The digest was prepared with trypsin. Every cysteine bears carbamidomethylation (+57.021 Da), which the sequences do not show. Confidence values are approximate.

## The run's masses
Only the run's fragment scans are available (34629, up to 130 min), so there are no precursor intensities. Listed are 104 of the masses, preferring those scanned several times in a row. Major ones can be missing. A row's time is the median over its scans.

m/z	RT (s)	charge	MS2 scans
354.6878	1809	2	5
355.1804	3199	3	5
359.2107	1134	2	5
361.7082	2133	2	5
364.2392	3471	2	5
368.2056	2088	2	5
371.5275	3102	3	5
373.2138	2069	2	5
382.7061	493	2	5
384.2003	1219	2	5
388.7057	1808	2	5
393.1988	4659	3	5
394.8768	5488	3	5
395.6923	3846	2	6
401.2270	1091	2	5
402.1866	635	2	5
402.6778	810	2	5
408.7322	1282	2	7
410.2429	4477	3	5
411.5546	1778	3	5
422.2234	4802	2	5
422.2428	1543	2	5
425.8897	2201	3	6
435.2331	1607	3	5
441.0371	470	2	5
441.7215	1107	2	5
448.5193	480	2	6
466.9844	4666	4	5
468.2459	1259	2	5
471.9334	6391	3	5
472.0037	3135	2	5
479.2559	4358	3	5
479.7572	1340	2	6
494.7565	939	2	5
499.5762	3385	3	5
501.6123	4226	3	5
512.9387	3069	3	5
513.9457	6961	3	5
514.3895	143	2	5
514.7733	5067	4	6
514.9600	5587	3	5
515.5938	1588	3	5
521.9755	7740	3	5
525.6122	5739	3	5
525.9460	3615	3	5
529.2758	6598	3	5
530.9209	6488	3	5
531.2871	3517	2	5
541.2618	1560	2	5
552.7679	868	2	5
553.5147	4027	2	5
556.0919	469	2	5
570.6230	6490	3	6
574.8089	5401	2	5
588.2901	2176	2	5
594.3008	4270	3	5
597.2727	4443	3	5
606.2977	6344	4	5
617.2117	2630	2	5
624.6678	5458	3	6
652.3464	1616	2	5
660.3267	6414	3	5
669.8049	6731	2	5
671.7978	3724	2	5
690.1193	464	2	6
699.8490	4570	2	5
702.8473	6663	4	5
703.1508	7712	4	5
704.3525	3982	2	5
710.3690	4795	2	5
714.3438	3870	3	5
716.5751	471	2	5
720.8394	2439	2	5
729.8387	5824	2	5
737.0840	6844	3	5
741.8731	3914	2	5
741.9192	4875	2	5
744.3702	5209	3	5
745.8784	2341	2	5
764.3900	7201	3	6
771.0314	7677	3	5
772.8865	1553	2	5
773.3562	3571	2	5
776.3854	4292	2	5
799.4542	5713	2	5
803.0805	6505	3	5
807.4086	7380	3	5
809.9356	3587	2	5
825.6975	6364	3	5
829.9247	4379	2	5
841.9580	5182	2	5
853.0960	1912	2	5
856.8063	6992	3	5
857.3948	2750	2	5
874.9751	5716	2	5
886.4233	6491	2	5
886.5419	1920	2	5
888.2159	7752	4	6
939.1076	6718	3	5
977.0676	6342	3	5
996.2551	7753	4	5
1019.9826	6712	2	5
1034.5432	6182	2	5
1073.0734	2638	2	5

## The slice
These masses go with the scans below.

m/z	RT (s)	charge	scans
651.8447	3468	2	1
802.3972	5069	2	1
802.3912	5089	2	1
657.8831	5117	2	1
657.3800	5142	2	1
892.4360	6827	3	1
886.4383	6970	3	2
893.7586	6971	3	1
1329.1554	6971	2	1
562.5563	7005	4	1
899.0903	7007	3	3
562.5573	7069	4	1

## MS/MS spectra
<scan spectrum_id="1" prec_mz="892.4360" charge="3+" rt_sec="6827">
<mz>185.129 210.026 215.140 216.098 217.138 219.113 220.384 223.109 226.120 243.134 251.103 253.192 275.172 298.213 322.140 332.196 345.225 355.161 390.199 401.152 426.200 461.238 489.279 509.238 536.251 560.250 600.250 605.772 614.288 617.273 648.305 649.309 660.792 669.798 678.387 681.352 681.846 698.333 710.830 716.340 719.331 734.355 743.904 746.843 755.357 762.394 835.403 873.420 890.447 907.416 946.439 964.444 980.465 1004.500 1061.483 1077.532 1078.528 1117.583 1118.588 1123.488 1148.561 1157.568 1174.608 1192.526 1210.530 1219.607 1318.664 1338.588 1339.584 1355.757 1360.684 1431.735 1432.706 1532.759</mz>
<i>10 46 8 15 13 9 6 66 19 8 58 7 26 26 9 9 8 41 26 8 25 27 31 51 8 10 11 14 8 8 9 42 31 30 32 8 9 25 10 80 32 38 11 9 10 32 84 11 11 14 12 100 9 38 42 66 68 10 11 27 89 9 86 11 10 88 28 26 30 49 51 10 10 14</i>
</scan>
Sequence: QAAM(+15.99)AAGVPQEATAWGLNQLCGSGLR with an M+2 precursor
Certainty: high, 99%
Competing matches: none
Matched peaks:
mz,ion
345.225,y3
489.279,y5
649.309,y6
762.394,y7
890.447,y8
1004.500,y9
1117.583,y10
1174.608,y11
1360.684,y12
1532.759,y14
560.250,b6
617.273,b7
716.340,b8
873.420,y8-NH3
1157.568,y11-NH3
401.152,b4-NH3
600.250,b7-NH3
698.333,b8-H2O
1077.532,b12-CH4SO
355.161,PQE internal
426.200,PQEA internal
1078.528,b12-CH4SO iso1
1118.588,y10 iso1

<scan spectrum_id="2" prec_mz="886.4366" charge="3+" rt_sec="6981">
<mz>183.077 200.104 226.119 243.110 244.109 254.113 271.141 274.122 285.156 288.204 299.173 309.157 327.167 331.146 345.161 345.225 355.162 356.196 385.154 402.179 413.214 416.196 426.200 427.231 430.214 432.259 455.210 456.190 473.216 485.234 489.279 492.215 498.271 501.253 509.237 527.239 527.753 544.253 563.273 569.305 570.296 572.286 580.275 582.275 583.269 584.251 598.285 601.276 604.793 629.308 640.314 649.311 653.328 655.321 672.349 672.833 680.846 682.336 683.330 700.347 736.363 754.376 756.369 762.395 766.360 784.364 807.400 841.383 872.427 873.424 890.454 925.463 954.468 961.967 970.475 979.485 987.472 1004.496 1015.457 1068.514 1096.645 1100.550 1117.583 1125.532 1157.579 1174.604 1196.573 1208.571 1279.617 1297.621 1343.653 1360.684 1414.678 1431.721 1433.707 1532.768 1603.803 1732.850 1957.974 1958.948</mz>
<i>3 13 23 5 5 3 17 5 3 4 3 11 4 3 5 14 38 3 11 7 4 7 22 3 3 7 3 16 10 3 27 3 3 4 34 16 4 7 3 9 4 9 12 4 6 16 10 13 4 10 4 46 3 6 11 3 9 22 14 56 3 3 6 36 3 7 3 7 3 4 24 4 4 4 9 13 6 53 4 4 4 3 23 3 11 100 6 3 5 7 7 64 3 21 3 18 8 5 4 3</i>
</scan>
Sequence: QAAMAAGVPQEATAWGLNQLCGSGLR
Certainty: high, 99%
Competing matches: none
Matched peaks:
mz,ion
288.204,y2
345.225,y3
432.259,y4
489.279,y5
649.311,y6
762.395,y7
890.454,y8
1004.496,y9
1117.583,y10
1174.604,y11
1360.684,y12
680.846,y12²⁺
1431.721,y13
1532.768,y14
1603.803,y15
1732.850,y16
1957.974,y18
979.485,y18²⁺
200.104,b2
271.141,b3
402.179,b4
473.216,b5
544.253,b6
601.276,b7
700.347,b8
925.463,b10
1125.532,b12
1297.621,b14
873.424,y8-NH3
987.472,y9-NH3
1100.550,y10-NH3
1157.579,y11-NH3
1343.653,y12-NH3
970.475,y18-H2O²⁺
183.077,b2-NH3
254.113,b3-NH3
385.154,b4-NH3
455.210,b5-H2O
456.190,b5-NH3
583.269,b7-H2O
584.251,b7-NH3
682.336,b8-H2O
1208.571,b13-H2O
1279.617,b14-H2O
672.349,a8
226.119,PQ internal
243.110,NQ internal
244.109,WG internal
274.122,LC internal
285.156,GLN internal
299.173,AAGV internal
331.146,LCG internal
345.161,AAMA internal
355.162,PQE internal
356.196,LNQ internal
413.214,GLNQ internal
416.196,TAWG internal
426.200,PQEA internal
598.285,PQEATA internal

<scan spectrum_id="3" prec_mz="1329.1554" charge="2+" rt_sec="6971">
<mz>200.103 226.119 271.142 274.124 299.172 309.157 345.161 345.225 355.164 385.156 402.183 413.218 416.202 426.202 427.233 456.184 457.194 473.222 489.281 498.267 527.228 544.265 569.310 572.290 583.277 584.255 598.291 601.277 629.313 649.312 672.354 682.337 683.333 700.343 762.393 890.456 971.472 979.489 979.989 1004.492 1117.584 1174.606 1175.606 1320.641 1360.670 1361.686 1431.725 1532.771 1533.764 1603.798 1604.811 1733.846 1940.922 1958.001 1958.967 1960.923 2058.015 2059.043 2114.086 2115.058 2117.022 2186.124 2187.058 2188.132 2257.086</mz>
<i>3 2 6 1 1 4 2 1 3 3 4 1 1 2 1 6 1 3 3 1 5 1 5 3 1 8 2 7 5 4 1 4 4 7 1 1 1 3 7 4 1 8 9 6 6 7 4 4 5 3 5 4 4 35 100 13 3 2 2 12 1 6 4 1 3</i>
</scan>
The same neutral mass as scan 2, in a different charge state and at about the same time. Recurring here: scan 2's y10, y11, y12, y13, y14, y15, y18 and y18²⁺.
Sequence: QAAMAAGVPQEATAWGLNQLCGSGLR
Certainty: high, 99%
Competing matches: none
Matched peaks:
mz,ion
345.225,y3
489.281,y5
649.312,y6
762.393,y7
890.456,y8
1004.492,y9
1117.584,y10
1174.606,y11
1360.670,y12
1431.725,y13
1532.771,y14
1603.798,y15
1958.001,y18
979.489,y18²⁺
2114.086,y20
200.103,b2
271.142,b3
402.183,b4
473.222,b5
544.265,b6
601.277,b7
700.343,b8
1940.922,y18-NH3
385.156,b4-NH3
456.184,b5-NH3
527.228,b6-NH3
583.277,b7-H2O
584.255,b7-NH3
682.337,b8-H2O
683.333,b8-NH3
672.354,a8
1320.641,parent-NH3²⁺
274.124,AAM internal
299.172,AAGV internal
345.161,AAMA internal
355.164,PQE internal
413.218,GLNQ internal
426.202,PQEA internal
1175.606,y11 iso1
1533.764,y14 iso1
1604.811,y15 iso1

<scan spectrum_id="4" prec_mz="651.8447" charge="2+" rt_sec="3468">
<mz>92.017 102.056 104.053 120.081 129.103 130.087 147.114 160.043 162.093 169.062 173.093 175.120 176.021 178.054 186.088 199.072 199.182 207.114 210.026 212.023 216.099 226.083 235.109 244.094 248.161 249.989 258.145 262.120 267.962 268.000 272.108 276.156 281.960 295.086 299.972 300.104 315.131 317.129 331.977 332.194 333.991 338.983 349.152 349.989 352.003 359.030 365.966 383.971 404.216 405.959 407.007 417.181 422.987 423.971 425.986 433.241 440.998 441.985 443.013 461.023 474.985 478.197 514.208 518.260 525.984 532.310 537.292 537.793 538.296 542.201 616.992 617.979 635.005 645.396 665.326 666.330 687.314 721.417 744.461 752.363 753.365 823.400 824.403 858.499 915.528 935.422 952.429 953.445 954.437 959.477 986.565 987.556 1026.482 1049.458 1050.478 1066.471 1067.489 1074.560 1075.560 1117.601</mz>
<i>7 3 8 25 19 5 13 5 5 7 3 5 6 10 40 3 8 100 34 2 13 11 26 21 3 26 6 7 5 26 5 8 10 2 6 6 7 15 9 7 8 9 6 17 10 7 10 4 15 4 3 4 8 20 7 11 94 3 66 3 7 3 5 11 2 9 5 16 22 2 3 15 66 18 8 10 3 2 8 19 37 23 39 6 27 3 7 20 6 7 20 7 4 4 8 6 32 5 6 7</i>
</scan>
Sequence: ANMAGNVLVTGGAK
Certainty: high, 99%
Competing matches: none
Matched peaks:
mz,ion
147.114,y1
332.194,y4
433.241,y5
532.310,y6
645.396,y7
744.461,y8
858.499,y9
915.528,y10
986.565,y11
1117.601,y12
186.088,b2
317.129,b3
129.103,y1-H2O
130.087,y1-NH3
258.145,y3-NH3
169.062,b2-NH3
300.104,b3-NH3
542.201,b6-NH3
753.365,b8-H2O
104.053,imm. M
Likely co-fragmented peptide: SFNEASFNGAEK/2 at m/z 650.79, with b2 235.109, y2 276.156, b3 349.152, y4 404.216, b4 478.197, y5 518.260, y6 665.326, y7 752.363, y8 823.400

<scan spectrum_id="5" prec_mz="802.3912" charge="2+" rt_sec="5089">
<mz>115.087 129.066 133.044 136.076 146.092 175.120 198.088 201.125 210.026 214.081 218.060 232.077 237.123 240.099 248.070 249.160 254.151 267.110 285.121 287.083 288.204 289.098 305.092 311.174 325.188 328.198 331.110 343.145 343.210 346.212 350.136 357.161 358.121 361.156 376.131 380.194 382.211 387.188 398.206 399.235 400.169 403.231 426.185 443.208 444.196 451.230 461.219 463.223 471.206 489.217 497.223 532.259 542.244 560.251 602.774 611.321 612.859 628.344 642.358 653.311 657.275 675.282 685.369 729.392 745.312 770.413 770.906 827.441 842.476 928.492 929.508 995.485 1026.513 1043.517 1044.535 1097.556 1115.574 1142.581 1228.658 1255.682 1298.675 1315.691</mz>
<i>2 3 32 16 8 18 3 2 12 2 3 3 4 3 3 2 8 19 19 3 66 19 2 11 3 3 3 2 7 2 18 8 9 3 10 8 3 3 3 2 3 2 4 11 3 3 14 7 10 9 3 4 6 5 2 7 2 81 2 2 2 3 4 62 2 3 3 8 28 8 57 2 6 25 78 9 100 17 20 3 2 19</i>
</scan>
Sequence: AGCSLADSITPQDIR
Certainty: high, 99%
Competing matches: none
Matched peaks:
mz,ion
175.120,y1
288.204,y2
403.231,y3
628.344,y5
729.392,y6
842.476,y7
929.508,y8
1044.535,y9
1115.574,y10
1228.658,y11
1315.691,y12
129.066,b2
289.098,b3
376.131,b4
489.217,b5
560.251,b6
675.282,b7
611.321,y5-NH3
1097.556,y10-H2O
1298.675,y12-NH3
358.121,b4-H2O
471.206,b5-H2O
542.244,b6-H2O
657.275,b7-H2O
461.219,a5
532.259,a6
201.125,SL internal
218.060,GC internal
248.070,CS internal
287.083,GCS-H2O internal
305.092,GCS internal
343.145,CSL-H2O internal
361.156,CSL internal
387.188,SLAD internal
133.044,imm. C(cam)

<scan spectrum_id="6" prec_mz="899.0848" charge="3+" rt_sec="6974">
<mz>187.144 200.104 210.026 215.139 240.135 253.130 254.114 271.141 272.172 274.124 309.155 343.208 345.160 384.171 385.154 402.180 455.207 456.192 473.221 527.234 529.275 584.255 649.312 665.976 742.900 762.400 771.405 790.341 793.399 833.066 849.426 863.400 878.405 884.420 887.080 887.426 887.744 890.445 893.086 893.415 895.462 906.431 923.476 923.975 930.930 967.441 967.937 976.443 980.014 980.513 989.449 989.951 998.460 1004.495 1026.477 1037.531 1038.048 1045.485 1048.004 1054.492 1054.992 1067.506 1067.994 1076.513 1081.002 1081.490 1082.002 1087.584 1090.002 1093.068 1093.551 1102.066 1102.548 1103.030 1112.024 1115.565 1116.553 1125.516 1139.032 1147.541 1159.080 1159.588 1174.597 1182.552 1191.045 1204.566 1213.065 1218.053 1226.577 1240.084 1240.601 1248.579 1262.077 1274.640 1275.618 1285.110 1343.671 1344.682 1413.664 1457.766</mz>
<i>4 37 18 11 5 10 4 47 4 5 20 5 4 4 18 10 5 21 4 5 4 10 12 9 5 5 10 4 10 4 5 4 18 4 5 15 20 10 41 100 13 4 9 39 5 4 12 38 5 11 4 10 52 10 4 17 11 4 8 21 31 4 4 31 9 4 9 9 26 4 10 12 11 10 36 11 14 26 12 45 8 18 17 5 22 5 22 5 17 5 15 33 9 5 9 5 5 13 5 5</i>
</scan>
Sequence: not identified

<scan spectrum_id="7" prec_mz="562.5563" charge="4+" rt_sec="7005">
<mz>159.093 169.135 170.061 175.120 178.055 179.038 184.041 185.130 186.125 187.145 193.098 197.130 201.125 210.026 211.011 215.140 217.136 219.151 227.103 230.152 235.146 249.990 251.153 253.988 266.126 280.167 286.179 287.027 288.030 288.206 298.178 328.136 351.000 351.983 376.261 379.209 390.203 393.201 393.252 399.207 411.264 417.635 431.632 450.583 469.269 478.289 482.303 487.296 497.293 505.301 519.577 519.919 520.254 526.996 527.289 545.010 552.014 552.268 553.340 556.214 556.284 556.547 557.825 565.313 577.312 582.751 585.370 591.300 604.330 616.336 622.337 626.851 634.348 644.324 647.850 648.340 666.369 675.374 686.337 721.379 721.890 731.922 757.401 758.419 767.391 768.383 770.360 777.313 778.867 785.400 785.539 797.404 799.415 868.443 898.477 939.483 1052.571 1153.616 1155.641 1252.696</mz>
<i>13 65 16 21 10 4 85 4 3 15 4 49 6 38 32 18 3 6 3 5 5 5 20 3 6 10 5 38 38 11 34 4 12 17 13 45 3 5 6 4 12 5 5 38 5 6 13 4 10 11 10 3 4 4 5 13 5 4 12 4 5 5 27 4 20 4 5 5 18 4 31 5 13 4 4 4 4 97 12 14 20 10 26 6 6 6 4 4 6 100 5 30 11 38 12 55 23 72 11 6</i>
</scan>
Sequence: LHQVSGYLPVTLAAYEETKK
Certainty: fairly high, 90%
Competing matches: LHQVSGYLPVTIAAYEETKK (very low, 10%)
The I/L forms fit the peaks equally well.
Matched peaks for the first candidate:
mz,ion
376.261,y3
505.301,y4
634.348,y5
797.404,y6
399.207,y6²⁺
868.443,y7
939.483,y8
1052.571,y9
1153.616,y10
577.312,y10²⁺
1252.696,y11
626.851,y11²⁺
675.374,y12²⁺
450.583,y12³⁺
731.922,y13²⁺
666.369,y18³⁺
251.153,b2
379.209,b3
478.289,b4
565.313,b5
622.337,b6
785.400,b7
393.201,b7²⁺
898.477,b8
487.296,y4-H2O
616.336,y5-H2O
390.203,y6-H2O²⁺
604.330,b6-H2O
767.391,b7-H2O
768.383,b7-NH3
757.401,a7
169.135,PV-CO internal
185.130,LA internal
187.145,TL-CO internal
197.130,PV internal
201.125,VT internal
215.140,TL internal
230.152,TK internal
266.126,HQ internal
280.167,PVT-H2O internal
286.179,TLA internal
298.178,PVT internal
411.264,LPVT internal
482.303,PVTLA internal
553.340,PVTLAA internal

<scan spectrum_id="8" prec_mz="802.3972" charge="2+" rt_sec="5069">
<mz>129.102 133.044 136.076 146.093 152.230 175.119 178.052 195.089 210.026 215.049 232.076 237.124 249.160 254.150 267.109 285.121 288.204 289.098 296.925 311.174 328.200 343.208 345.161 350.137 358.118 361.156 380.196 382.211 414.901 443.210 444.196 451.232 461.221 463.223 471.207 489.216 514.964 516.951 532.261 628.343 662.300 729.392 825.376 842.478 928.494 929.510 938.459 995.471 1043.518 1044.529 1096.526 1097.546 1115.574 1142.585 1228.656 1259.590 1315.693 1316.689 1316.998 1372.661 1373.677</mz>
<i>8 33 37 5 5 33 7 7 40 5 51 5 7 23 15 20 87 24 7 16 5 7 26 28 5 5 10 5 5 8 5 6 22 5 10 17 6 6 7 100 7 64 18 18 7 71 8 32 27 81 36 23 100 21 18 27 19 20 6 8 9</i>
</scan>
Same precursor as scan 5 and at about the same time. The peaks in common include that scan's y5, y6, y7, y8, y9, y10, y11 and y12.
Sequence: AGCSLADSITPQDIR
Certainty: fairly high, 90%
Competing matches: none
Matched peaks:
mz,ion
175.119,y1
288.204,y2
628.343,y5
729.392,y6
842.478,y7
929.510,y8
1044.529,y9
1115.574,y10
1228.656,y11
1315.693,y12
289.098,b3
489.216,b5
358.118,b4-H2O
471.207,b5-H2O
461.221,a5
361.156,CSL internal
133.044,imm. C(cam)
1316.689,y12 iso1

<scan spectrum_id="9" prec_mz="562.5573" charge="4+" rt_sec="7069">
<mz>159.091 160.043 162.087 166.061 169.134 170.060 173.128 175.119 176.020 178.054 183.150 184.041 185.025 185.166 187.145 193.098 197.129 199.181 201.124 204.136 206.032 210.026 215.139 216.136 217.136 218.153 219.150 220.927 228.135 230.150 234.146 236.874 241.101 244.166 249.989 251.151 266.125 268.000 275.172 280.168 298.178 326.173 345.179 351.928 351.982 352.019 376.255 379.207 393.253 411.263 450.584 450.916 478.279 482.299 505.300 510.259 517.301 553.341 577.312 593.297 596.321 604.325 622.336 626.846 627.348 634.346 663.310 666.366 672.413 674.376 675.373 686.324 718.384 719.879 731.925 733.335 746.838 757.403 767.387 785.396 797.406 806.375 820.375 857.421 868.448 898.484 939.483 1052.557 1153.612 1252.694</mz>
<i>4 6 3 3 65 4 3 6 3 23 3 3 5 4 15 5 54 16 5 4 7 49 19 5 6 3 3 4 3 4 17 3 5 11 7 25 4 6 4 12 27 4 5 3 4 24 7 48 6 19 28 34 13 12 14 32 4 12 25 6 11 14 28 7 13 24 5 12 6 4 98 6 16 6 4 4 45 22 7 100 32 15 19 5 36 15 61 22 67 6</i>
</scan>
The same precursor as scan 7. Shared peaks include that scan's y10, y10²⁺, y11, y11²⁺, y12²⁺, y12³⁺, y13²⁺ and y18³⁺.
Sequence: LHQVSGYLPVTLAAYEETKK
Certainty: fairly high, 90%
Competing matches: LHQVSGYLPVTIAAYEETKK (very low, 10%)
The I/L forms fit the peaks equally well.
Matched peaks for the first candidate:
mz,ion
376.255,y3
505.300,y4
634.346,y5
797.406,y6
868.448,y7
939.483,y8
1052.557,y9
1153.612,y10
577.312,y10²⁺
1252.694,y11
626.846,y11²⁺
675.373,y12²⁺
450.584,y12³⁺
731.925,y13²⁺
666.366,y18³⁺
251.151,b2
379.207,b3
478.279,b4
622.336,b6
785.396,b7
898.484,b8
604.325,b6-H2O
767.387,b7-H2O
757.403,a7
169.134,PV-CO internal
173.128,VT-CO internal
187.145,TL-CO internal
197.129,PV internal
201.124,VT internal
215.139,TL internal
228.135,QV internal
230.150,TK internal
266.125,HQ internal
280.168,PVT-H2O internal
298.178,PVT internal
411.263,LPVT internal
482.299,PVTLA internal
553.341,PVTLAA internal
450.916,y12³⁺ iso1

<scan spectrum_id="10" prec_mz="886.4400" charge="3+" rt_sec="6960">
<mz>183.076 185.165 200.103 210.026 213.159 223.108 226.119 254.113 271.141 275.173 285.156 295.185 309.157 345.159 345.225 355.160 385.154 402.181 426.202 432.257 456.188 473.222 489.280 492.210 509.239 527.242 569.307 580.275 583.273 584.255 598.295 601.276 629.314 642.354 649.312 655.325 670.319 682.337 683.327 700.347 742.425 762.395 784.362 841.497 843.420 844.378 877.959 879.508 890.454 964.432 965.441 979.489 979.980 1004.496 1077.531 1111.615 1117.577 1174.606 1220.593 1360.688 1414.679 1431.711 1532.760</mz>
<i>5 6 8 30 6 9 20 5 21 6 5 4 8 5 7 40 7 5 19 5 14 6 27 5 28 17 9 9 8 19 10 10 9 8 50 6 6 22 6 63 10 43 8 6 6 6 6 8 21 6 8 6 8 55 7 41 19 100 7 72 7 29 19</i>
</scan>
The same neutral mass as scan 3, in a different charge state and at about the same time. Recurring here: that scan's y8, y9, y10, y11, y12, y13, y14 and y18²⁺.
Sequence: QAAMAAGVPQEATAWGLNQLCGSGLR
Certainty: high, 99%
Competing matches: none
Matched peaks:
mz,ion
345.225,y3
432.257,y4
489.280,y5
649.312,y6
762.395,y7
890.454,y8
1004.496,y9
1117.577,y10
1174.606,y11
1360.688,y12
1431.711,y13
1532.760,y14
979.489,y18²⁺
200.103,b2
271.141,b3
402.181,b4
473.222,b5
601.276,b7
700.347,b8
1414.679,y13-NH3
1220.593,y24-H2O²⁺
183.076,b2-NH3
254.113,b3-NH3
385.154,b4-NH3
456.188,b5-NH3
583.273,b7-H2O
584.255,b7-NH3
682.337,b8-H2O
683.327,b8-NH3
226.119,PQ internal
285.156,GLN internal
345.159,AAMA internal
355.160,PQE internal
426.202,PQEA internal

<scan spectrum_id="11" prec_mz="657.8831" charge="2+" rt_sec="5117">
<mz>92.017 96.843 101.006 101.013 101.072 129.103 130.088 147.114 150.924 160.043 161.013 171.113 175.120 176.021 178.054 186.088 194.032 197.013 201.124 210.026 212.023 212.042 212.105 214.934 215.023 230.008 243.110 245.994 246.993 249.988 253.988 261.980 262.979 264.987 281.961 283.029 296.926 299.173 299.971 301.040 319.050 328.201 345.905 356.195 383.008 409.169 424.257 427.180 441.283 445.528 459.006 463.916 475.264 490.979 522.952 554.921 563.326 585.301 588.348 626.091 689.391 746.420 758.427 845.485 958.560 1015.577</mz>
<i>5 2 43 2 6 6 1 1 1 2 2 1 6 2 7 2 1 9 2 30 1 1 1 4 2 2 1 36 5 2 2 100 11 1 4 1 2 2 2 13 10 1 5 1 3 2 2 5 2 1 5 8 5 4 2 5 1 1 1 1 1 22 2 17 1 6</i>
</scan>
Sequence: LGQGLVGTIAASAR with an M+1 precursor
Certainty: fairly high, 90%
Competing matches: none
Matched peaks:
mz,ion
175.120,y1
475.264,y5
588.348,y6
689.391,y7
746.420,y8
845.485,y9
958.560,y10
1015.577,y11
171.113,b2
299.173,b3
356.195,b4
563.326,y12-H2O²⁺
328.201,a4
101.072,imm. Q

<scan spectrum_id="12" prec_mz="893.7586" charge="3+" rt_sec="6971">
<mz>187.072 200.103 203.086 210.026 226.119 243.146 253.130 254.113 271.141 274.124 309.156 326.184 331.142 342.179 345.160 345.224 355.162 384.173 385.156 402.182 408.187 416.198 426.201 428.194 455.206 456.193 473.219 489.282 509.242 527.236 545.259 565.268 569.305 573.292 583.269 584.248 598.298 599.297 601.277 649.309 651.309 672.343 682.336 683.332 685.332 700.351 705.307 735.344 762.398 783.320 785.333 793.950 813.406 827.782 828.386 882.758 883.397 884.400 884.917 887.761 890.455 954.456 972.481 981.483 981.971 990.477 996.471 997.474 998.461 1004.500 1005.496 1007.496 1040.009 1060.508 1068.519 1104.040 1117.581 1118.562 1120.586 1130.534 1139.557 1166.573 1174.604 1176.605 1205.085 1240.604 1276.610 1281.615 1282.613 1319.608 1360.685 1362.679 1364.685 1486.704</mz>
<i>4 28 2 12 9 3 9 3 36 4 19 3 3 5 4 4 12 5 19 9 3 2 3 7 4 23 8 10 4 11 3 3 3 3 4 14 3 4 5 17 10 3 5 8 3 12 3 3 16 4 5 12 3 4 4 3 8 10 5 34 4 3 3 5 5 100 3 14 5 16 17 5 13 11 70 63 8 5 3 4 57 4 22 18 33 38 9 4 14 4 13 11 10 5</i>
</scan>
Compared with scan 10, this peptide measures about 21.96 Da heavier. The peaks in common include that scan's y5, y6, y7, y8, y9, y10, y11 and y12. Moved by the same mass, divided by the ion's charge: scan 10's y18²⁺ to 990.477.
Sequence: QAAMAAGVPQEATAWGLNQLCGSGLR and a sodium ion in place of a proton (+21.982 Da), position not fixed by the fragments
Certainty: fairly high, 90%
Competing matches: none
Matched peaks:
mz,ion
345.224,y3
489.282,y5
649.309,y6
762.398,y7
890.455,y8
1004.500,y9
1117.581,y10
1174.604,y11
1360.685,y12
990.477,y18²⁺
1040.009,y19²⁺
1068.519,y20²⁺
1104.040,y21²⁺
1139.557,y22²⁺
1205.085,y23²⁺
1240.604,y24²⁺
200.103,b2
271.141,b3
402.182,b4
473.219,b5
601.277,b7
700.351,b8
1319.608,b14
981.971,y18-NH3²⁺
253.130,b3-H2O
254.113,b3-NH3
384.173,b4-H2O
385.156,b4-NH3
455.206,b5-H2O
456.193,b5-NH3
583.269,b7-H2O
584.248,b7-NH3
682.336,b8-H2O
243.146,a3
887.761,parent-H2O³⁺
203.086,AM internal
226.119,PQ internal
274.124,LC internal
345.160,AAMA internal
1005.496,y9 iso1

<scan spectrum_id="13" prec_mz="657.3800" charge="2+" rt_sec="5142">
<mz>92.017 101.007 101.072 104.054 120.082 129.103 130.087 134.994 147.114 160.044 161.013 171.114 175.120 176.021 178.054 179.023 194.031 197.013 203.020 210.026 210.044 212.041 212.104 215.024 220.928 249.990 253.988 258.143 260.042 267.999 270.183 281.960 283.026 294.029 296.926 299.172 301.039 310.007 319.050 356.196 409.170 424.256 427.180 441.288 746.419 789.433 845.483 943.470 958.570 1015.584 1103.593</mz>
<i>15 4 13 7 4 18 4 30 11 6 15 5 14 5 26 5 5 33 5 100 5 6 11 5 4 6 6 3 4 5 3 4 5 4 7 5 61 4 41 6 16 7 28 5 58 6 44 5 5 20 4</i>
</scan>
Sequence: LGQGLVGTIAASAR
Certainty: fairly high, 90%
Competing matches: none
Matched peaks:
mz,ion
175.120,y1
746.419,y8
845.483,y9
958.570,y10
1015.584,y11
171.114,b2
299.172,b3
356.196,b4
258.143,VGT internal
270.183,GLV internal
101.072,imm. Q

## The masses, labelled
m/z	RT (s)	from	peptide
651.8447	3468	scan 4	ANMAGNVLVTGGAK
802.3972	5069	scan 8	AGCSLADSITPQDIR
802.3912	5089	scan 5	AGCSLADSITPQDIR
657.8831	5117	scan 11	LGQGLVGTIAASAR with an M+1 precursor
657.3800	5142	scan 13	LGQGLVGTIAASAR
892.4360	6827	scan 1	QAAM(+15.99)AAGVPQEATAWGLNQLCGSGLR with an M+2 precursor
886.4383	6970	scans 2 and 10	QAAMAAGVPQEATAWGLNQLCGSGLR
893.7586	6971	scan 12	QAAMAAGVPQEATAWGLNQLCGSGLR + a sodium ion in place of a proton (+21.982 Da) (site open)
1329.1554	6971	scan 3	QAAMAAGVPQEATAWGLNQLCGSGLR
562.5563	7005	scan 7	LHQVSGYLPVTLAAYEETKK
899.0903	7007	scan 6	no label
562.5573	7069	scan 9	LHQVSGYLPVTLAAYEETKK